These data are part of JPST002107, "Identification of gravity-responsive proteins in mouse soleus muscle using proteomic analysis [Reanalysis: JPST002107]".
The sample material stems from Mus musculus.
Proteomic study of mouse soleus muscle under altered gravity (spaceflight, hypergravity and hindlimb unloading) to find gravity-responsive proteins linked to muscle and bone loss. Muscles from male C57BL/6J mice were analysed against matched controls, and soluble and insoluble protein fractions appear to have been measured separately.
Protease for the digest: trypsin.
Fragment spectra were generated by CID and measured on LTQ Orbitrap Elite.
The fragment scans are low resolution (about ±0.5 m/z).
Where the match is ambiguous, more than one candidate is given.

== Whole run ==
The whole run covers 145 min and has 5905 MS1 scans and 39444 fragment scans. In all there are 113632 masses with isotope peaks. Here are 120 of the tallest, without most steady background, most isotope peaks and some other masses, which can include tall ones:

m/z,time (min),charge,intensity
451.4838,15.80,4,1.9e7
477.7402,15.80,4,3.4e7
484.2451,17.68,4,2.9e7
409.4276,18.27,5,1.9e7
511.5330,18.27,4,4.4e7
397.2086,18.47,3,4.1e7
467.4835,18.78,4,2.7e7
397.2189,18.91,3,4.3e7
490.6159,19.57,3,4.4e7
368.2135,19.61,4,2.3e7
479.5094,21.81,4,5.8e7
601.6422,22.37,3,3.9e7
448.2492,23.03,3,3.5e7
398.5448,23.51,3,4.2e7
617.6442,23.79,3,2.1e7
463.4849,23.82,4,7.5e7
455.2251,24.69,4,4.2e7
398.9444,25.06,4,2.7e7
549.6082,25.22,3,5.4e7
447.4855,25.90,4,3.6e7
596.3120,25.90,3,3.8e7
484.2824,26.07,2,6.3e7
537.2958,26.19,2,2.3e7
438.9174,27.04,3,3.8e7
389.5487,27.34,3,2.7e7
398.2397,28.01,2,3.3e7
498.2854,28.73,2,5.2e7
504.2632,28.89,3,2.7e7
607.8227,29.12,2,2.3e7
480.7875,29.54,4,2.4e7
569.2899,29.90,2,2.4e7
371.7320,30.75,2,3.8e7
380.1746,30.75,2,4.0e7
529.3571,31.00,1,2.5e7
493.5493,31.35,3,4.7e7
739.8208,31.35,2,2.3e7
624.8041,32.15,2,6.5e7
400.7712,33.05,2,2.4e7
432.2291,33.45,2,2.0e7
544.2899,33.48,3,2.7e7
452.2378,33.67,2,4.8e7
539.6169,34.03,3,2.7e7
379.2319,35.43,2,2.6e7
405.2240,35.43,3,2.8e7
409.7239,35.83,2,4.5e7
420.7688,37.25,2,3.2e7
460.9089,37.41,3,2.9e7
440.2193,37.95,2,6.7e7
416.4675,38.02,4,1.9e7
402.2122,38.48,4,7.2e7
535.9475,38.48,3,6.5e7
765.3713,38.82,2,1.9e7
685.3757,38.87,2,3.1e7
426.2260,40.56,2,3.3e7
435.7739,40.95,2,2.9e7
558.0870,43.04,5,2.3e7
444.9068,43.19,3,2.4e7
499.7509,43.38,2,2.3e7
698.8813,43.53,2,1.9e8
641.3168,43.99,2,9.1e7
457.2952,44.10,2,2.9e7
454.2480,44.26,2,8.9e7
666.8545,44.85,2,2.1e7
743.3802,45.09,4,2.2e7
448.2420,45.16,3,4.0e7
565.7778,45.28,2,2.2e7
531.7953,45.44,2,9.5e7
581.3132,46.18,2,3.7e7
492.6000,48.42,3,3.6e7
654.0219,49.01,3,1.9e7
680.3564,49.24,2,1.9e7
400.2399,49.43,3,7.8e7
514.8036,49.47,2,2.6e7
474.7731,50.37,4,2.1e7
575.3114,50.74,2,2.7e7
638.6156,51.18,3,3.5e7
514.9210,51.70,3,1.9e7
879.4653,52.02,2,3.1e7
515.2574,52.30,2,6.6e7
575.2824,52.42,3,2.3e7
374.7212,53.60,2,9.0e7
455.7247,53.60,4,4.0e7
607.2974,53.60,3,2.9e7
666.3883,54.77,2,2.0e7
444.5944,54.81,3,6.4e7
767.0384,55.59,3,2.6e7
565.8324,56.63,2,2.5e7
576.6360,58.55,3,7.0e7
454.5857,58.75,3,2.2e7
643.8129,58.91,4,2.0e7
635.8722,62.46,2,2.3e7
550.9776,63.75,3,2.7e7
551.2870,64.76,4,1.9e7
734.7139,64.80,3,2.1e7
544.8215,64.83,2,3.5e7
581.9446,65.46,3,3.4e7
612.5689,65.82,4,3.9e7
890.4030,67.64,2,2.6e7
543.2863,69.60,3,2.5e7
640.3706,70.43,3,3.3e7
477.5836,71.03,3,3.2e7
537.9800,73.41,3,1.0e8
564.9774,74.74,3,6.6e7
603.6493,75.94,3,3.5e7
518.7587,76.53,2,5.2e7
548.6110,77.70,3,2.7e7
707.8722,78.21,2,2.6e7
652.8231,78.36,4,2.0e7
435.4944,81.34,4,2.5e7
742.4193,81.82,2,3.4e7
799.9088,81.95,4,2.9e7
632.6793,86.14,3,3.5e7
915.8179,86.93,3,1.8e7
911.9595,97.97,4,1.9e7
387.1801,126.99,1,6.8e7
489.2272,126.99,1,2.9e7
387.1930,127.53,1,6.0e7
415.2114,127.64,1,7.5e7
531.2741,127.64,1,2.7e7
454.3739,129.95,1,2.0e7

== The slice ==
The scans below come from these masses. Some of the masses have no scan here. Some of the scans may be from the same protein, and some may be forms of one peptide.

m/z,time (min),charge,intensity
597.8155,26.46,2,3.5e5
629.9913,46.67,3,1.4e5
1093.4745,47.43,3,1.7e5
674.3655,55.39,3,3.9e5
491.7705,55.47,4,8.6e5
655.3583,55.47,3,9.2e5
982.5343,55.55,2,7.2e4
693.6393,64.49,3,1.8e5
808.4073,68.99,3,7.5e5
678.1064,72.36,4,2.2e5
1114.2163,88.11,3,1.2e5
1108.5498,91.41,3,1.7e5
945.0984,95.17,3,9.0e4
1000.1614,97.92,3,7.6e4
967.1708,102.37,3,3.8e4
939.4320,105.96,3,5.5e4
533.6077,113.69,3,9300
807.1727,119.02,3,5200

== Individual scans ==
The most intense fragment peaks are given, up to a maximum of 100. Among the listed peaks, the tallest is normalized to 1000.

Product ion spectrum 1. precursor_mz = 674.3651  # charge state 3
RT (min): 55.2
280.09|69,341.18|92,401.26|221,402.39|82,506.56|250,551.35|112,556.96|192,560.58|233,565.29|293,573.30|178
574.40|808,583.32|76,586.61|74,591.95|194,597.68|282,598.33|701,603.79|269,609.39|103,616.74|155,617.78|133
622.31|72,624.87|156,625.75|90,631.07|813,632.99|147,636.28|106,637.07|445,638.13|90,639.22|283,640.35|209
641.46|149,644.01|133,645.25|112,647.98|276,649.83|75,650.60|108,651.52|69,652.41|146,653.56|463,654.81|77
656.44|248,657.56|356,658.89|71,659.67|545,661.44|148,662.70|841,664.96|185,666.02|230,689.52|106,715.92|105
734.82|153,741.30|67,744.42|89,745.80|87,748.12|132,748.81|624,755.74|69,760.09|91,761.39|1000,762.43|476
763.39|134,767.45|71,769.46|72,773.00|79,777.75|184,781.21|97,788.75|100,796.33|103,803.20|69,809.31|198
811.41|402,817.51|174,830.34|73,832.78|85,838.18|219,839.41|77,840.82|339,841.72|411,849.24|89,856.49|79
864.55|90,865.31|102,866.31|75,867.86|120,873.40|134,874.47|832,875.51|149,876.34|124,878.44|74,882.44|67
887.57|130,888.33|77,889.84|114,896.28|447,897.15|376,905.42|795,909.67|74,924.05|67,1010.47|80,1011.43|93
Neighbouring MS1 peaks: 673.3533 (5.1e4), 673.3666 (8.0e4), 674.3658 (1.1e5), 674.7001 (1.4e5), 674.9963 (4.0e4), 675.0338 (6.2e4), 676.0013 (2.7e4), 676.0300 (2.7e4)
Candidate sequences:
  IVQK[+57.0215]YGYTHLSTGDLLR, probability 80%
  [+57.0215]-IVQKYGYTHLSTGDLLR, probability 5%
Source protein: Adenylate kinase isoenzyme 1 (Ak1, Q9R0Y5)
Fragment ions, taking the likeliest candidate: {"341.18": "b3", "401.26": "y3", "402.39": "y3 isotope", "506.56": "y9++", "556.96": "y10++", "573.30": "y5", "574.40": "b9++", "631.07": "b10++", "637.07": "y16+++", "689.52": "b5", "744.42": "y7-NH3 or b13-H2O++", "748.81": "y13++", "761.39": "y7", "762.43": "y7 isotope", "840.82": "y14++", "856.49": "y8-H2O", "874.47": "y8", "875.51": "y8 isotope", "905.42": "y15++", "909.67": "b7", "924.05": "b16++", "1010.47": "b8", "1011.43": "y9"}

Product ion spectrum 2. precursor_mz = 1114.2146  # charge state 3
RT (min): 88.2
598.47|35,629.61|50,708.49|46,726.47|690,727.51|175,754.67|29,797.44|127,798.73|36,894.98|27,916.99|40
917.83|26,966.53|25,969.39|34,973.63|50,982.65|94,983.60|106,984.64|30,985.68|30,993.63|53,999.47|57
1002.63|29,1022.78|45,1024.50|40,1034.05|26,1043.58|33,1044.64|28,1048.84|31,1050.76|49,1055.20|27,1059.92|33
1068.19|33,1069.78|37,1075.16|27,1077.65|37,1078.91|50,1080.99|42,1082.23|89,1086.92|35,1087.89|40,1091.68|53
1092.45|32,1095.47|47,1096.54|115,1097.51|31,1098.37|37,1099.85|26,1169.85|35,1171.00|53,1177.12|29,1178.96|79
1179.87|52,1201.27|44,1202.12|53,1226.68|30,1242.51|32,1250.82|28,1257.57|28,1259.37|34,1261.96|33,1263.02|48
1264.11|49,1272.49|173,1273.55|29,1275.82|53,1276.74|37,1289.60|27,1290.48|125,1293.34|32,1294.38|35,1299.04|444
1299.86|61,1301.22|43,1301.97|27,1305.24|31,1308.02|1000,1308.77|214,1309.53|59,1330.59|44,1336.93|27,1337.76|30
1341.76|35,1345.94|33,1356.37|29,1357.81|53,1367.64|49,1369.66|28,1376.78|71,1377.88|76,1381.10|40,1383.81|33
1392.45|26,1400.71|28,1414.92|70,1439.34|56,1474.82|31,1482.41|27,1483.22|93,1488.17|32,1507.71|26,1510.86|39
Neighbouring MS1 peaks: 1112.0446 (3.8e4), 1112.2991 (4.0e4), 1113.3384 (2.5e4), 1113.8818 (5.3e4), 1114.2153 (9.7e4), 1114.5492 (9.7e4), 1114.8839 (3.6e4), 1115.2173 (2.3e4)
Candidate sequences:
  M[+15.9949]IMTNPIATGKDPTFDTITYEWAPPGVTQK as its M+1 isotope, probability 55%
Source protein: LIM and cysteine-rich domains protein 1 (Lmcd1, Q8VEE1), if the peptide is right
Fragment ions: {"708.49": "y7-H2O", "726.47": "y7", "727.51": "y7 isotope", "797.44": "y8", "982.65": "b18++", "983.60": "y9", "984.64": "y9 isotope", "1226.68": "y22++", "1272.49": "b22++", "1289.60": "b12", "1299.04": "b23-H2O++ or b23-NH3++", "1308.02": "b23++", "1376.78": "y12", "1377.88": "y12 isotope"}

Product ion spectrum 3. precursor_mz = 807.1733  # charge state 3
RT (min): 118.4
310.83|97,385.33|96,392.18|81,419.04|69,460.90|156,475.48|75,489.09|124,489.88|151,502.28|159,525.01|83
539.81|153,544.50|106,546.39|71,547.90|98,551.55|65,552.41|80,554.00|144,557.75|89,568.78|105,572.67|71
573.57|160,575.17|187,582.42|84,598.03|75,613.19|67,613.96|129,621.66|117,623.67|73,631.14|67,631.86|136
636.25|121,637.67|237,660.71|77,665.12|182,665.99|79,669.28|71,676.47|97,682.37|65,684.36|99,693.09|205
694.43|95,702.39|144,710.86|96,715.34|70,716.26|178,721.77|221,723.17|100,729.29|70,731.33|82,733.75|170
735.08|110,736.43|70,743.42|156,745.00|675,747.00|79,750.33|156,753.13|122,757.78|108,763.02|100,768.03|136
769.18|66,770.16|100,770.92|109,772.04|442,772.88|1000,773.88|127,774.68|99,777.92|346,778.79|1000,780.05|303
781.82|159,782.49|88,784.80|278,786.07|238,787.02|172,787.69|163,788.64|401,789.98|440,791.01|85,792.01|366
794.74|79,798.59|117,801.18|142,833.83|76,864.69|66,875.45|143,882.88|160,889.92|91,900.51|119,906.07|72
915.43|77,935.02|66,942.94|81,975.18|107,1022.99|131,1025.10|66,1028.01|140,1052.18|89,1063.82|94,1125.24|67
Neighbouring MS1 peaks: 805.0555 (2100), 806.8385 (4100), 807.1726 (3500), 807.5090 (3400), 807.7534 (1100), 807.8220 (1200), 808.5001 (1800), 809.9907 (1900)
Candidate sequences: unidentified

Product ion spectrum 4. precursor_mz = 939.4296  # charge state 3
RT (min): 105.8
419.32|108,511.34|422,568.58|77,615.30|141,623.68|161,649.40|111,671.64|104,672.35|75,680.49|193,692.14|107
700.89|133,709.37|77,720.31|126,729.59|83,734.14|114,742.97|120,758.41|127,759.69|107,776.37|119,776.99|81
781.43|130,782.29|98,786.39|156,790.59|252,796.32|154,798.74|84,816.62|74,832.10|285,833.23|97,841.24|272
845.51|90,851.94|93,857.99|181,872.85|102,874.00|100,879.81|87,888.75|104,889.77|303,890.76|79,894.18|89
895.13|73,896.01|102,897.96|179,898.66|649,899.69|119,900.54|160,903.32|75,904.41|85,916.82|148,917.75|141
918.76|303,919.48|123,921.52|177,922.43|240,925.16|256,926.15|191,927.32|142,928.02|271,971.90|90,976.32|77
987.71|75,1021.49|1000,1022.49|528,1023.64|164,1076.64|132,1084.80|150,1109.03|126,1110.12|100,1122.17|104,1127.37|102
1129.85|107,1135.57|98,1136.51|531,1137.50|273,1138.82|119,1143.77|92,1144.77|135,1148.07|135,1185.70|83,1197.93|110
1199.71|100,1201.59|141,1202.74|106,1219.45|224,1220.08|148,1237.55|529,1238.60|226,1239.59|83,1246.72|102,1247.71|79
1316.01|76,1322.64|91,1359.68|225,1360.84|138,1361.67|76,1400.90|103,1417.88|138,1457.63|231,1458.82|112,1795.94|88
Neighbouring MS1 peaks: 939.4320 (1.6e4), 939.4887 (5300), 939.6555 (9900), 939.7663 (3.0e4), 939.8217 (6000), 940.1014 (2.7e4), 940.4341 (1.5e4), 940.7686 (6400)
Candidate sequences:
  LDWSHNFTNMLGYTDPQFTELMR, probability 99%
Source protein: Citrate synthase, mitochondrial (Cs, Q9CZU6)
Fragment ions: {"419.32": "y3", "511.34": "y8++", "568.58": "y9++", "649.40": "y5", "680.49": "b11++", "700.89": "y11++", "729.59": "y12++", "781.43": "b13-H2O++", "790.59": "b13++", "796.32": "y6", "889.77": "b15-H2O++ or b15-NH3++", "898.66": "b15++", "1021.49": "y8", "1022.49": "y8 isotope", "1084.80": "b18++", "1136.51": "y9", "1137.50": "y9 isotope", "1199.71": "b20++", "1201.59": "y20++", "1237.55": "y10", "1238.60": "y10 isotope", "1359.68": "b11", "1360.84": "b11 isotope", "1457.63": "y12", "1458.82": "y12 isotope"}

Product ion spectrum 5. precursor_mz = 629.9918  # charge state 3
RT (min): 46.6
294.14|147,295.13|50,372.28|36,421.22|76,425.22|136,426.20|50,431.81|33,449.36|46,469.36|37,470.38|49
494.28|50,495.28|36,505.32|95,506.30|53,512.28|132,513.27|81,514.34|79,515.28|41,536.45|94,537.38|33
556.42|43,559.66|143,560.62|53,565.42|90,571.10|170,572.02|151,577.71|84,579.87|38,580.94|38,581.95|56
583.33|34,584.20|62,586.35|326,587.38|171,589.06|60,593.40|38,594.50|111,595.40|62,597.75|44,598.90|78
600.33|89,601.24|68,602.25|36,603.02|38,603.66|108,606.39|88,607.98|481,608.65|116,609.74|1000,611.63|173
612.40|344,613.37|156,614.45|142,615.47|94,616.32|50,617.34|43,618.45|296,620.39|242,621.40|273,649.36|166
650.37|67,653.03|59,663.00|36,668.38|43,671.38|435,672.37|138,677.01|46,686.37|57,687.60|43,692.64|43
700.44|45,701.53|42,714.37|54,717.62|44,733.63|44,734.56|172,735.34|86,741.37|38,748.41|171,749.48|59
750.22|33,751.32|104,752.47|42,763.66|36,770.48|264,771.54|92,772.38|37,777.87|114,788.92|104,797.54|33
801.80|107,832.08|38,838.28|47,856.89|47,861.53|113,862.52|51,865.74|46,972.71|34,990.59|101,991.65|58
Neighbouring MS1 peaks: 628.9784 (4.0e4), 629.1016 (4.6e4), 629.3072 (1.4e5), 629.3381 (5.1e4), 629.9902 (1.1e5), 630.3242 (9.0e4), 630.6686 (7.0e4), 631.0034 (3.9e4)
Candidate sequences:
  NRTPSDVKELVLDNC[+57.0215]K, probability 99%
Source protein: Acidic leucine-rich nuclear phosphoprotein 32 family member A (Anp32a, O35381)
Fragment ions: {"372.28": "b3", "421.22": "y3", "469.36": "b4", "505.32": "b9-H2O++", "536.45": "y4", "537.38": "y4 isotope", "556.42": "b5", "571.10": "b10++", "609.74": "y10++", "620.39": "b11++", "649.36": "y5", "650.37": "y5 isotope", "671.38": "b6", "672.37": "b6 isotope", "734.56": "b13++", "748.41": "y6", "749.48": "y6 isotope", "770.48": "b7", "771.54": "b7 isotope", "861.53": "y7", "862.52": "y7 isotope", "990.59": "y8", "991.65": "y8 isotope"}

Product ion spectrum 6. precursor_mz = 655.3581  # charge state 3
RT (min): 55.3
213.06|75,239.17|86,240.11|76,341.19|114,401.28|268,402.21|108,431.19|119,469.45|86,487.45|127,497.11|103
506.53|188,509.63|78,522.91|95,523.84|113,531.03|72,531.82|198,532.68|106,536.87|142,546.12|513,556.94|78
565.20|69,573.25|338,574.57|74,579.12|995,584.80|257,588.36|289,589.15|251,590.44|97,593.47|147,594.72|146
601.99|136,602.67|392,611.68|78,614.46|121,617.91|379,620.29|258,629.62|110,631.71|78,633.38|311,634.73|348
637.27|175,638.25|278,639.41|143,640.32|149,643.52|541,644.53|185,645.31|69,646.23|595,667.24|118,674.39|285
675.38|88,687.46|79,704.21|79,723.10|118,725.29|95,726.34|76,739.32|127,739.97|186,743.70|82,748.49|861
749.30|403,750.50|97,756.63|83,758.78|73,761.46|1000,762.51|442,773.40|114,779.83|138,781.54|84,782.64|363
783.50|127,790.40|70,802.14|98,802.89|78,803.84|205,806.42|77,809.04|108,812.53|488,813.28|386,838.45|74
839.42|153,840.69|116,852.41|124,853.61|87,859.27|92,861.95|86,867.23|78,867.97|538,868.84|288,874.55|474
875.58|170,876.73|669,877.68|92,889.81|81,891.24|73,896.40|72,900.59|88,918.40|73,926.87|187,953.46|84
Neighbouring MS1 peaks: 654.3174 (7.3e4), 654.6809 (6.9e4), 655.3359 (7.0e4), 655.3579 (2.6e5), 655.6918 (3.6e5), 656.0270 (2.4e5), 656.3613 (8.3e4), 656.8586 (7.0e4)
Candidate sequences:
  IVQKYGYTHLSTGDLLR, probability 99%
Source protein: Adenylate kinase isoenzyme 1 (Ak1, Q9R0Y5)
Fragment ions: {"213.06": "b2", "341.19": "b3", "401.28": "y3", "506.53": "y9++", "546.12": "b9++", "556.94": "y10++", "573.25": "y5", "602.67": "b10++", "617.91": "y16+++", "638.25": "y11++", "646.23": "b11++", "674.39": "y6", "675.38": "y6 isotope", "687.46": "b12-H2O++", "748.49": "y13++", "761.46": "y7", "762.51": "y7 isotope", "782.64": "b14++", "812.53": "y14++", "852.41": "b7", "853.61": "b7 isotope", "874.55": "y8", "875.58": "y8 isotope", "876.73": "y15++", "953.46": "b8"}

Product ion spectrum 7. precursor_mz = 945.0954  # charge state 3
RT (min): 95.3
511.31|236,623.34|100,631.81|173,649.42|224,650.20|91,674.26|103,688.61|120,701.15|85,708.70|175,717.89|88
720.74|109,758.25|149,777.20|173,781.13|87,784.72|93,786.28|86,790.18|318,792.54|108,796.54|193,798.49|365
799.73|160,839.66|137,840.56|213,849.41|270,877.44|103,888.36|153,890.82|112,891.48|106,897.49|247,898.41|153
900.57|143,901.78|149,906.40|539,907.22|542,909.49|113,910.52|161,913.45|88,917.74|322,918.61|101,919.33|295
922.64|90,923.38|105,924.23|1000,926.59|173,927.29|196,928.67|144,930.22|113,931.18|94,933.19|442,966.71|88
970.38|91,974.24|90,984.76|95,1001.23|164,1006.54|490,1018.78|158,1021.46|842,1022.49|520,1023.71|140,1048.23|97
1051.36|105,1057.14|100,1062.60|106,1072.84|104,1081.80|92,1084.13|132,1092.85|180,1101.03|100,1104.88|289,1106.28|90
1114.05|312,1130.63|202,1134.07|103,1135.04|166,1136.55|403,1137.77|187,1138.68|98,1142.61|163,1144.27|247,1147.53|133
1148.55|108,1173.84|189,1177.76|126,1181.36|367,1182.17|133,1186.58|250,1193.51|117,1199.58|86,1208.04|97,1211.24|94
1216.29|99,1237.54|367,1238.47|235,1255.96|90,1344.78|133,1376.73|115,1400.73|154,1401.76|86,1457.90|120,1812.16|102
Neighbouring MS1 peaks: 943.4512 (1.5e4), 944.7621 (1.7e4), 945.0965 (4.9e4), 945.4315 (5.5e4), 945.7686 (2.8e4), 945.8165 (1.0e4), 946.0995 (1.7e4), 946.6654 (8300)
Candidate sequences:
  LDWSHNFTNM[+15.9949]LGYTDPQFTELMR as its M+1 isotope, probability 70%
  LDWSHNFTN[+0.9840]M[+15.9949]LGYTDPQFTELMR, probability 10%
  LDWSHN[+0.9840]FTNM[+15.9949]LGYTDPQFTELMR, probability 5%
Source protein: Citrate synthase, mitochondrial (Cs, Q9CZU6)
Fragment ions, taking the likeliest candidate: {"631.81": "b10++", "649.42": "y5", "688.61": "b11++", "701.15": "y11++", "796.54": "y6", "798.49": "b13++", "906.40": "b15++", "907.22": "y22+++", "924.23": "y7", "1001.23": "b8", "1021.46": "y8", "1022.49": "y8 isotope", "1136.55": "y9", "1237.54": "y10", "1238.47": "y10 isotope", "1400.73": "y11", "1401.76": "y11 isotope"}

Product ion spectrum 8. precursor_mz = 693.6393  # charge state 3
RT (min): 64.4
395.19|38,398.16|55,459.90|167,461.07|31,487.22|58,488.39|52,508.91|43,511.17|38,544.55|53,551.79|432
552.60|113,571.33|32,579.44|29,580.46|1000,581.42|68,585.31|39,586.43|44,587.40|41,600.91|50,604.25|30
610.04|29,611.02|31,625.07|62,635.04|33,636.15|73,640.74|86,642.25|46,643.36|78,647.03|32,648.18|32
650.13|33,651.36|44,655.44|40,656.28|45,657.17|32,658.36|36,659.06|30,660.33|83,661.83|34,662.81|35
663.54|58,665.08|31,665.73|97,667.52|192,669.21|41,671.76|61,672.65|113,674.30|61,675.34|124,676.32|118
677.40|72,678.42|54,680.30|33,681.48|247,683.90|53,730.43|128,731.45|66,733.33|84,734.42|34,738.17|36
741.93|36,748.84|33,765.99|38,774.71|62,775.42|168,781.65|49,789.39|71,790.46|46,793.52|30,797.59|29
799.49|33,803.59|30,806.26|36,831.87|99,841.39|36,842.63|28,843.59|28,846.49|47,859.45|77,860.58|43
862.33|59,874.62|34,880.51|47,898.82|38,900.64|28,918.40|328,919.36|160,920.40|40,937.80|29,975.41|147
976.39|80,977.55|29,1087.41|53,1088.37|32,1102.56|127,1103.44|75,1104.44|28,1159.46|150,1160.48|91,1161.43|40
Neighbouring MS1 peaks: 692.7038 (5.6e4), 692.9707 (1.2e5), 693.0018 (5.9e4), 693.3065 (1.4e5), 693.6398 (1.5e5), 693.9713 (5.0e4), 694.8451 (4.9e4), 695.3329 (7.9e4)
Candidate sequences:
  PSGNHFDYWGQGTTHTVSS as its M+1 isotope, probability 30%
Fragment ions: {"789.39": "y8", "790.46": "y8 isotope", "918.40": "b8", "919.36": "b8 isotope"}

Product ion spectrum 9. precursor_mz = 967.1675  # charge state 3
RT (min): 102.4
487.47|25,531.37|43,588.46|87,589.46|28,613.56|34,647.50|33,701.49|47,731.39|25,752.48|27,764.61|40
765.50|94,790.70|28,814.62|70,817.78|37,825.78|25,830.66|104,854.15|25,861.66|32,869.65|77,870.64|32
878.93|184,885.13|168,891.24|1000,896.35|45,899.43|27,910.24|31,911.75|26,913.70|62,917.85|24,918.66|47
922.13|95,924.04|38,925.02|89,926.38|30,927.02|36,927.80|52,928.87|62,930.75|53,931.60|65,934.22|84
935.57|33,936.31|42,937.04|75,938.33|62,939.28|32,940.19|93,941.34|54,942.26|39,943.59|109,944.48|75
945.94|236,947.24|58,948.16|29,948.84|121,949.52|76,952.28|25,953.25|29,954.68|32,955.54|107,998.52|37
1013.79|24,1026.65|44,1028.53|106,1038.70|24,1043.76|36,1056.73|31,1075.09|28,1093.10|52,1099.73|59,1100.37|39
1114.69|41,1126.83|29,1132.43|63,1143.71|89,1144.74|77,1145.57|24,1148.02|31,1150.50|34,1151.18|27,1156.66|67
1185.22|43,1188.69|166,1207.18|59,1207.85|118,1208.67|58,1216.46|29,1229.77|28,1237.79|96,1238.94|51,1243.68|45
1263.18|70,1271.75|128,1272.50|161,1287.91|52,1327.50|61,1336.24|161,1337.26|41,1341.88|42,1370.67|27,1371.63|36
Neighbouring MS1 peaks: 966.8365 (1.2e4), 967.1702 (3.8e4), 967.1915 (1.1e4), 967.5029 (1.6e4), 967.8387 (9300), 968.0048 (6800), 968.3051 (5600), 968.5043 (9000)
Candidate sequences:
  DIQENDEEAVQ[+0.9840]VKEQSILELGSLLAK, probability 70%
  DIQENDEEAVQVKEQ[+0.9840]SILELGSLLAK, probability 20%
Source protein: 26S proteasome non-ATPase regulatory subunit 11 (Psmd11, Q8BG32)
Fragment ions, taking the likeliest candidate: {"531.37": "y5", "588.46": "y6", "589.46": "y6 isotope", "701.49": "y7", "830.66": "y8", "878.93": "b15++ or y16++", "891.24": "y24+++", "943.59": "y9", "944.48": "y9 isotope", "1028.53": "y19++", "1038.70": "y10-H2O", "1056.73": "y10", "1093.10": "y20++", "1143.71": "y11", "1144.74": "y11 isotope", "1207.85": "y22++", "1271.75": "y12", "1272.50": "b11", "1336.24": "y24++", "1371.63": "b12"}

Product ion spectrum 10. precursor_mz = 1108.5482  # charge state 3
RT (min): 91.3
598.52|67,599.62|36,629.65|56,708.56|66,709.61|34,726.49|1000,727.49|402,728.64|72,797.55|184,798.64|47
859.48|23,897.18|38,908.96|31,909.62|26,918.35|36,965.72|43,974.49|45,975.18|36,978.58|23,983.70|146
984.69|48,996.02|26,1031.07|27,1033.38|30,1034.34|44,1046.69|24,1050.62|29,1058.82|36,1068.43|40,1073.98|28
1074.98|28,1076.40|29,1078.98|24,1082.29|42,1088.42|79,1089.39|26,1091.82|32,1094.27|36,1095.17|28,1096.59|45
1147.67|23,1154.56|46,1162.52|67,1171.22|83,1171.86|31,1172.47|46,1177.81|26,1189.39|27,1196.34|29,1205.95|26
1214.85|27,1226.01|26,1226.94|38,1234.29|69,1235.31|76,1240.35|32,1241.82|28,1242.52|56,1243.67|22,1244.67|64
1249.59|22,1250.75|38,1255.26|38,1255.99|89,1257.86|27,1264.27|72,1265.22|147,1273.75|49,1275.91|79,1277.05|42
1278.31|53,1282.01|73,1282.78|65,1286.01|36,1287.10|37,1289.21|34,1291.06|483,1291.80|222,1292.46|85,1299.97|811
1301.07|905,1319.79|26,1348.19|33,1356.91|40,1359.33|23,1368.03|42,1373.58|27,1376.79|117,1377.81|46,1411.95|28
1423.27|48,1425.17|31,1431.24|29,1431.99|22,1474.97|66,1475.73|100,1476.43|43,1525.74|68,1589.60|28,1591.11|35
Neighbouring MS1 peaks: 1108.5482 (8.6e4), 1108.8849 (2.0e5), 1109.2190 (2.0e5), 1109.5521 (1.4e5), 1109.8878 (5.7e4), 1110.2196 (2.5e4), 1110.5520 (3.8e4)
Candidate sequences:
  MIMTNPIATGKDPTFDTITYEWAPPGVTQK, probability 90%
Source protein: LIM and cysteine-rich domains protein 1 (Lmcd1, Q8VEE1)
Fragment ions: {"726.49": "y7", "727.49": "y7 isotope", "797.55": "y8", "798.64": "y8 isotope", "983.70": "y9", "984.69": "y9 isotope", "1147.67": "y20++", "1171.22": "b21++", "1255.99": "b22-NH3++", "1273.75": "b12", "1291.06": "b23-H2O++ or b23-NH3++", "1299.97": "b23++", "1376.79": "y12", "1377.81": "y12 isotope"}

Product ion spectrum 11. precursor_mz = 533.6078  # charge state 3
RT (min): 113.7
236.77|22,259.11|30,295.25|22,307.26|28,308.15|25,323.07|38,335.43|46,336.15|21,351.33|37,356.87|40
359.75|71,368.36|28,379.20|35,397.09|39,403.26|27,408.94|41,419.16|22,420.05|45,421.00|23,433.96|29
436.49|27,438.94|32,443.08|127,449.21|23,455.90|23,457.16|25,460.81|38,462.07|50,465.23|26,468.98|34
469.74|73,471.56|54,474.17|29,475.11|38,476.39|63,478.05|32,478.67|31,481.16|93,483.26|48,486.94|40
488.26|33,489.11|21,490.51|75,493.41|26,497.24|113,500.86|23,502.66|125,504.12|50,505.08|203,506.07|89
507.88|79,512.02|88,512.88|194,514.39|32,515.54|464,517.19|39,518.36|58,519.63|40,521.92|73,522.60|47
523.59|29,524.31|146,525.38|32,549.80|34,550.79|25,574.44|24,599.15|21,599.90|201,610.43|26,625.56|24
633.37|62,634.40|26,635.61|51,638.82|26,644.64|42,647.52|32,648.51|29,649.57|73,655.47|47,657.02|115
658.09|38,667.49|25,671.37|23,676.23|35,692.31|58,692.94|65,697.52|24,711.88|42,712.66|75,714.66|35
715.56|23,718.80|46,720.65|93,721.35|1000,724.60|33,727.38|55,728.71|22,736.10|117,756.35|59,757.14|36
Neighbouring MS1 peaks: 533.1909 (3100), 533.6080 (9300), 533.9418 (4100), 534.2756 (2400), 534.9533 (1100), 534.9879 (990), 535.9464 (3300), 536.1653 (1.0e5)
Candidate sequences: no peptide assigned

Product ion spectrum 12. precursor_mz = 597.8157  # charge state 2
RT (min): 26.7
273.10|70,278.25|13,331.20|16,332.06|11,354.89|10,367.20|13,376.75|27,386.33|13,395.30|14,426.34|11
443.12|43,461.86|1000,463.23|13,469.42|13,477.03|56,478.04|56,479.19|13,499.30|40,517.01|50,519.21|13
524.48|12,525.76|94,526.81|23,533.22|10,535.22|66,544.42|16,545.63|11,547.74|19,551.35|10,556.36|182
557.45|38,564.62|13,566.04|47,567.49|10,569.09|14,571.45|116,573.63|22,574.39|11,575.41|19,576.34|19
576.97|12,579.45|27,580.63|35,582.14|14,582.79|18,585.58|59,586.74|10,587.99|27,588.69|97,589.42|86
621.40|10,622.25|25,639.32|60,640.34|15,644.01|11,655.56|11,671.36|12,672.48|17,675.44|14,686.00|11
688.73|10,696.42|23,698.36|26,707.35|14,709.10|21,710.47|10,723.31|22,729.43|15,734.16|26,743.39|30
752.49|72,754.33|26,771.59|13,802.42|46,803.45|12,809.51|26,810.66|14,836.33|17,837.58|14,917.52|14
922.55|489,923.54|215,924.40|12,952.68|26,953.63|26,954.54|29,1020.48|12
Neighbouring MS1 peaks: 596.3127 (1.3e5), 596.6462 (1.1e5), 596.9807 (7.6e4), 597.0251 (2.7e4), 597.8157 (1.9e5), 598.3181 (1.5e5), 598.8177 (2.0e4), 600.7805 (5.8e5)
Candidate sequences: no confident match

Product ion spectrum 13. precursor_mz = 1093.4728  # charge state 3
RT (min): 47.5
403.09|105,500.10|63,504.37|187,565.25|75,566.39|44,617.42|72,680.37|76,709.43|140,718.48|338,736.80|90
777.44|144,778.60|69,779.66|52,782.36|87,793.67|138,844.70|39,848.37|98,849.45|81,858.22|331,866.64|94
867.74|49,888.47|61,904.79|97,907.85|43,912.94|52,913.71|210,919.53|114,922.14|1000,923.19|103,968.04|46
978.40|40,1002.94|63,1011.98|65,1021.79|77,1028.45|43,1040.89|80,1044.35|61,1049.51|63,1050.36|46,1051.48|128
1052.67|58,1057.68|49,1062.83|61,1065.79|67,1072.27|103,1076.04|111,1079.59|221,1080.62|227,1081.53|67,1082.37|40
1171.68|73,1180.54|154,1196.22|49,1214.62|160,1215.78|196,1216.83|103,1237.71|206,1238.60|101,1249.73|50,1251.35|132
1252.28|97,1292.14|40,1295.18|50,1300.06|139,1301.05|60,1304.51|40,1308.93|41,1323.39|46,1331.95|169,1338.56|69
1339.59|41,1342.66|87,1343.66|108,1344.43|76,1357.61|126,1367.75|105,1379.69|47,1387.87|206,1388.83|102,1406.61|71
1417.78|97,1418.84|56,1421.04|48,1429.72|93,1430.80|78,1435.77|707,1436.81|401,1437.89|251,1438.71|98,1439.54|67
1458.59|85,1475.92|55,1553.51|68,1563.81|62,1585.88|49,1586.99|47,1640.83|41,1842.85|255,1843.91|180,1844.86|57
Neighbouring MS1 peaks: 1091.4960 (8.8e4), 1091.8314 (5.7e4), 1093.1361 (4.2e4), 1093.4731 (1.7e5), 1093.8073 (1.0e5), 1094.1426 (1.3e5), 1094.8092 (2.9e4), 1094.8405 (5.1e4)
Candidate sequences:
  AADAHVDAHYYEQ[+0.9840]NEQPTGTC[+57.0215]AAC[+57.0215]ITGGNR, probability 45%
  AADAHVDAHYYEQN[+0.9840]EQPTGTC[+57.0215]AAC[+57.0215]ITGGNR, probability 35%
  AADAHVDAHYYEQNEQPTGTC[+57.0215]AAC[+57.0215]ITGGNR as its M+1 isotope, probability 10%
Source protein: Adenosine kinase (Adk, P55264)
Fragment ions, taking the likeliest candidate: {"504.37": "y5", "565.25": "b6", "617.42": "y6", "680.37": "b7", "718.48": "y14++", "777.44": "y7", "778.60": "y7 isotope", "782.36": "y15++", "848.37": "y8", "858.22": "b15++", "888.47": "b9", "913.71": "b16-H2O++", "919.53": "y9", "922.14": "b16++", "1051.48": "b10", "1052.67": "b10 isotope", "1079.59": "y10", "1171.68": "b21-H2O++", "1180.54": "y11 or b21++", "1196.22": "y21++", "1214.62": "b11", "1237.71": "y12", "1238.60": "y12 isotope", "1300.06": "y23++", "1331.95": "b24++", "1338.56": "y13", "1339.59": "y13 isotope", "1343.66": "b12", "1357.61": "y24++", "1417.78": "y14-H2O", "1418.84": "y14-H2O isotope", "1429.72": "b26-H2O++", "1435.77": "y14", "1436.81": "y14 isotope", "1475.92": "y26++", "1563.81": "y15"}

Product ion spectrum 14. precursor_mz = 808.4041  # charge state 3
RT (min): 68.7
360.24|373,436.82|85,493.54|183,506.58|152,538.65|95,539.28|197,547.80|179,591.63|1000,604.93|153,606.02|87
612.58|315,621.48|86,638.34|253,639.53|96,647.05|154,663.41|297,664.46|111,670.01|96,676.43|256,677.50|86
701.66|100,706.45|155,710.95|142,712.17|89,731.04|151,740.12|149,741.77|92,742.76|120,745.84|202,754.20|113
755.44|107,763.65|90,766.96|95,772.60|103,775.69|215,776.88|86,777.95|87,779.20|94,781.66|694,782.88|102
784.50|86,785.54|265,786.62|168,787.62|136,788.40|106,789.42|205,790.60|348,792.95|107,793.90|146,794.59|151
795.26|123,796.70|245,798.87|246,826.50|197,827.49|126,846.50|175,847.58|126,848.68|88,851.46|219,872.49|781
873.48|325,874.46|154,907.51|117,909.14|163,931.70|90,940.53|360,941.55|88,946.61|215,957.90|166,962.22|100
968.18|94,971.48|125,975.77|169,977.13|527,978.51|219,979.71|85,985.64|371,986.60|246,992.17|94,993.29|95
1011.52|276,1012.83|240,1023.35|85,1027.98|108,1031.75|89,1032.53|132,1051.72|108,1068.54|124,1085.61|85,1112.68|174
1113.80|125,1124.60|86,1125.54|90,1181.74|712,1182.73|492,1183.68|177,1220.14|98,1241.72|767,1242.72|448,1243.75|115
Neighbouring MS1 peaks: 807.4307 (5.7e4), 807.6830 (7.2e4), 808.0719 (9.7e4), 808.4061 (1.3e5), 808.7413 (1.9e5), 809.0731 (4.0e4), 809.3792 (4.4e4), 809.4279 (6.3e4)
Candidate sequences:
  RLETYYNATEPVISFYDK[+58.0055]R, probability 70%
Source protein: Adenylate kinase isoenzyme 1 (Ak1, Q9R0Y5), if the peptide is right
Fragment ions: {"591.63": "y9++", "612.58": "b10-H2O++", "621.48": "b10++", "663.41": "b5", "664.46": "b5 isotope", "670.01": "b11++", "826.50": "b6", "827.49": "b6 isotope", "873.48": "y6", "874.46": "y6 isotope", "940.53": "b7", "941.55": "b7 isotope", "986.60": "y7", "1011.52": "b8", "1085.61": "y8", "1112.68": "b9", "1113.80": "b9 isotope", "1241.72": "b10", "1242.72": "b10 isotope"}

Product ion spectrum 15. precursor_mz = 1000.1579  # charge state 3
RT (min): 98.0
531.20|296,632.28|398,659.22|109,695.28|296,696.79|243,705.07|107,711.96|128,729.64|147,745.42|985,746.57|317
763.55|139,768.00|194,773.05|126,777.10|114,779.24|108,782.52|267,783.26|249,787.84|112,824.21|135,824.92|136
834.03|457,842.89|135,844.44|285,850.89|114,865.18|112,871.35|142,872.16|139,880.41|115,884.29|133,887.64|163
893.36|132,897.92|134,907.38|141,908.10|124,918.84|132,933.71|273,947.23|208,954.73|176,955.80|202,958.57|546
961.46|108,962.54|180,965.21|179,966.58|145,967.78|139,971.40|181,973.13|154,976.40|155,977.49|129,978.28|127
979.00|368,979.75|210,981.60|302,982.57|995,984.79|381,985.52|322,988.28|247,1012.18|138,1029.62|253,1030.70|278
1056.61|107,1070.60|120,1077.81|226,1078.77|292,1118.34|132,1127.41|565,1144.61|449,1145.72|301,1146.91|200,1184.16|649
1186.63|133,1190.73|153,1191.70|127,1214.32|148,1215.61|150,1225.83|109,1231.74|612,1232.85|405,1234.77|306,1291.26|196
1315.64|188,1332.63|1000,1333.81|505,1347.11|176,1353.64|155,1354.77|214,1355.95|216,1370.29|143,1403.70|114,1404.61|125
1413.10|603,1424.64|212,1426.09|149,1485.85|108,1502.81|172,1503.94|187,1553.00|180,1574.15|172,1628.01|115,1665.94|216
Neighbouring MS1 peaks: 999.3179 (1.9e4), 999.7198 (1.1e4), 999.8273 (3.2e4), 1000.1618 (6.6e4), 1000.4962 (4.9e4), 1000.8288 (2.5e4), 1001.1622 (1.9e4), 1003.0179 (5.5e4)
Candidate sequences:
  IYKLN[+0.9840]EDMAC[+57.0215]SVAGITSDANVLTNELR, probability 75%
Source protein: Proteasome subunit alpha type-4 (Psma4, Q9R1P0), if the peptide is right
Fragment ions: {"531.20": "y4", "632.28": "y5", "745.42": "y6", "746.57": "y6 isotope", "834.03": "b15++", "844.44": "y7", "880.41": "y17++", "958.57": "y8", "985.52": "b18++", "1029.62": "y9", "1127.41": "b21++", "1144.61": "y10", "1145.72": "y10 isotope", "1184.16": "b22++", "1231.74": "y11", "1232.85": "y11 isotope", "1234.77": "b23++", "1315.64": "y12-NH3", "1332.63": "y12", "1333.81": "y12 isotope", "1413.10": "b26++", "1502.81": "y14", "1503.94": "y14 isotope"}

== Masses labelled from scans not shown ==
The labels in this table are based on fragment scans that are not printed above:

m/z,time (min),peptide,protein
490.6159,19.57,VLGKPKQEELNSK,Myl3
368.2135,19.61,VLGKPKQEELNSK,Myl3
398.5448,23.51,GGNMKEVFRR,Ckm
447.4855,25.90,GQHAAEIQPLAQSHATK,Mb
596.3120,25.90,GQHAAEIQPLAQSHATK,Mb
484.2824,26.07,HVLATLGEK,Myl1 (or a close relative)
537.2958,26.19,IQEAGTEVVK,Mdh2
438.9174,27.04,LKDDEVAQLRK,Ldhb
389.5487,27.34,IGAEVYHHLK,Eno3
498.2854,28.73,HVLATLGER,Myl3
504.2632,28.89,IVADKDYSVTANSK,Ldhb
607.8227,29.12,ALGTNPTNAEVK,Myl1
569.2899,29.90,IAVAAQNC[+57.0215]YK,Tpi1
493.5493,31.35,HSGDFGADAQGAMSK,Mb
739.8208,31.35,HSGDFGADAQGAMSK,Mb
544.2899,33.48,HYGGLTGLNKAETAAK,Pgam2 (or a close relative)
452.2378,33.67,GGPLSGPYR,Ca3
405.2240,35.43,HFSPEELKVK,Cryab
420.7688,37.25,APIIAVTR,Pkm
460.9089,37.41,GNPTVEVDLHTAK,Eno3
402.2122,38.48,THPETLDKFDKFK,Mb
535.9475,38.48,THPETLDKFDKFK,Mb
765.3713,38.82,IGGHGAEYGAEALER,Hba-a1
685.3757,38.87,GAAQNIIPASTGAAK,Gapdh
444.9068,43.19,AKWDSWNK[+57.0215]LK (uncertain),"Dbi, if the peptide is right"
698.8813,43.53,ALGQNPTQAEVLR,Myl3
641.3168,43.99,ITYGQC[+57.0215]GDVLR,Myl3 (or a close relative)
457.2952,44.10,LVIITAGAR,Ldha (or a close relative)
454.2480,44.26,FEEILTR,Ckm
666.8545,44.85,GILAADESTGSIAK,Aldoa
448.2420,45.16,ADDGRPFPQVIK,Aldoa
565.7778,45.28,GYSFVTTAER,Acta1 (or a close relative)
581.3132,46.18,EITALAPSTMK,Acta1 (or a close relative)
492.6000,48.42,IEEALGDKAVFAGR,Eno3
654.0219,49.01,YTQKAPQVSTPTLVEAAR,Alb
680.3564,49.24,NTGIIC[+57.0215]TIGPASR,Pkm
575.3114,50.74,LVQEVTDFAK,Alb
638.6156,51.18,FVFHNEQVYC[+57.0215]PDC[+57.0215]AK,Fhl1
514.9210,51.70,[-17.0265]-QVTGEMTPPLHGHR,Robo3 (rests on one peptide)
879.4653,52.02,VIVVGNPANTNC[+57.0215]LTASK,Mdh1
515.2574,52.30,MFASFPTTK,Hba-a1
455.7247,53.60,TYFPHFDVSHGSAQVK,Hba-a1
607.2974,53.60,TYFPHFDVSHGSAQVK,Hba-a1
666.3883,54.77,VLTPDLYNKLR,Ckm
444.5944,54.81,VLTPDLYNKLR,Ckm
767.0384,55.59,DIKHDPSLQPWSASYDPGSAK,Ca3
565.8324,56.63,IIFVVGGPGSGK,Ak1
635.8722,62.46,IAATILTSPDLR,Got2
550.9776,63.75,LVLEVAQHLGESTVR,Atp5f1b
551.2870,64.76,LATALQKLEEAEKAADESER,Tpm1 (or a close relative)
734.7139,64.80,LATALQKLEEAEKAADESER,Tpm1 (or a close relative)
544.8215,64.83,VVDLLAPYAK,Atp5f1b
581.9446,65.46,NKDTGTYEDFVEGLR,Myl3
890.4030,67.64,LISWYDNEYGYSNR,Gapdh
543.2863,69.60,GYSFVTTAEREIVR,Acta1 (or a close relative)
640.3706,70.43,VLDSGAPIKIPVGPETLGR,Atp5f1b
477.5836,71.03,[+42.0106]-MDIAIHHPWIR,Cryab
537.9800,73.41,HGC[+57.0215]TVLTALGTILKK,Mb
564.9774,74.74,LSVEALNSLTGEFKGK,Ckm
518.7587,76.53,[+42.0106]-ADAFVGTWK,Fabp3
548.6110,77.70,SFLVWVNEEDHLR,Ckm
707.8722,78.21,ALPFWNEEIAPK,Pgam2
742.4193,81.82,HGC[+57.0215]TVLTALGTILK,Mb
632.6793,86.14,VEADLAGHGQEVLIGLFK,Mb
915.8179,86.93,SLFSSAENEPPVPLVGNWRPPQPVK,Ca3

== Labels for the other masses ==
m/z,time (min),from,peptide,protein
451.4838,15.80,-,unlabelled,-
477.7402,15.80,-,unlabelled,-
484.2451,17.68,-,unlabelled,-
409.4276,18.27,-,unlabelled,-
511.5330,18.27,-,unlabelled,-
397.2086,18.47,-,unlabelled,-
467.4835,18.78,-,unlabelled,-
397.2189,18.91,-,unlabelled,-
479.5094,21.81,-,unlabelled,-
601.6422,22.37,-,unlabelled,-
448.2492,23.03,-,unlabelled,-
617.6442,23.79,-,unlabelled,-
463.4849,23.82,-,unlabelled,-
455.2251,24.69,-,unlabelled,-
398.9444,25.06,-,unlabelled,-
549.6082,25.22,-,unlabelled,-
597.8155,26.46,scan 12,unlabelled,-
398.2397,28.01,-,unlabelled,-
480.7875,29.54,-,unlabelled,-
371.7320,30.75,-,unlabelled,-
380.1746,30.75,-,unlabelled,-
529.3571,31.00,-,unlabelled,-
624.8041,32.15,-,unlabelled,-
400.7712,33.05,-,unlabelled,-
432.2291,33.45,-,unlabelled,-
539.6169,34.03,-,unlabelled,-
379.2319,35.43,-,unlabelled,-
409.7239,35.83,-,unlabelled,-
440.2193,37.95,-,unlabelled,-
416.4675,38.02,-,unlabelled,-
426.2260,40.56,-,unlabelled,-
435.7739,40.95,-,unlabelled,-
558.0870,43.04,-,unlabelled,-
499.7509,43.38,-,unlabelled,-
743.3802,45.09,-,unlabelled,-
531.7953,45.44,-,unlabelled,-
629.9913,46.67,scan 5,NRTPSDVKELVLDNC[+57.0215]K,Anp32a
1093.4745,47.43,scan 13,AADAHVDAHYYEQ[+0.9840]NEQPTGTC[+57.0215]AAC[+57.0215]ITGGNR (modification uncertain),Adk
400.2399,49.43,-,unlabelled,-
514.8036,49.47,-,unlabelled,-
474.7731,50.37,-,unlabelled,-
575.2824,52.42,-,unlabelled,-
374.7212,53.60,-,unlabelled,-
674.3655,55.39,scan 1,IVQK[+57.0215]YGYTHLSTGDLLR (site uncertain),Ak1
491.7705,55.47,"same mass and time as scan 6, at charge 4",IVQKYGYTHLSTGDLLR,Ak1
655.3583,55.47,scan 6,IVQKYGYTHLSTGDLLR,Ak1
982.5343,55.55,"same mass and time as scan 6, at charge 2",IVQKYGYTHLSTGDLLR,Ak1
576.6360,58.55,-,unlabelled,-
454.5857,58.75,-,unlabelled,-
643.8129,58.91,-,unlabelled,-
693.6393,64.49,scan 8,PSGNHFDYWGQGTTHTVSS as its M+1 isotope (only a guess),-
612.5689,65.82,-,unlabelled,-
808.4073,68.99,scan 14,RLETYYNATEPVISFYDK[+58.0055]R (uncertain),"Ak1, if the peptide is right"
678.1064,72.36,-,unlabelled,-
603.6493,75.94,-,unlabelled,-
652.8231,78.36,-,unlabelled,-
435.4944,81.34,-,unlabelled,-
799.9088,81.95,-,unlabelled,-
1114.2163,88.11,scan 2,M[+15.9949]IMTNPIATGKDPTFDTITYEWAPPGVTQK as its M+1 isotope (uncertain),"Lmcd1, if the peptide is right"
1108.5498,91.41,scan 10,MIMTNPIATGKDPTFDTITYEWAPPGVTQK,Lmcd1
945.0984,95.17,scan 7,LDWSHNFTNM[+15.9949]LGYTDPQFTELMR as its M+1 isotope (modification uncertain),Cs
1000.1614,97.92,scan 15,IYKLN[+0.9840]EDMAC[+57.0215]SVAGITSDANVLTNELR (uncertain),"Psma4, if the peptide is right"
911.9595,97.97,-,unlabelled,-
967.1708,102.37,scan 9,DIQENDEEAVQ[+0.9840]VKEQSILELGSLLAK (site uncertain),Psmd11
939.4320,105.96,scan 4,LDWSHNFTNMLGYTDPQFTELMR,Cs
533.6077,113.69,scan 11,unlabelled,-
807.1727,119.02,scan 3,unlabelled,-
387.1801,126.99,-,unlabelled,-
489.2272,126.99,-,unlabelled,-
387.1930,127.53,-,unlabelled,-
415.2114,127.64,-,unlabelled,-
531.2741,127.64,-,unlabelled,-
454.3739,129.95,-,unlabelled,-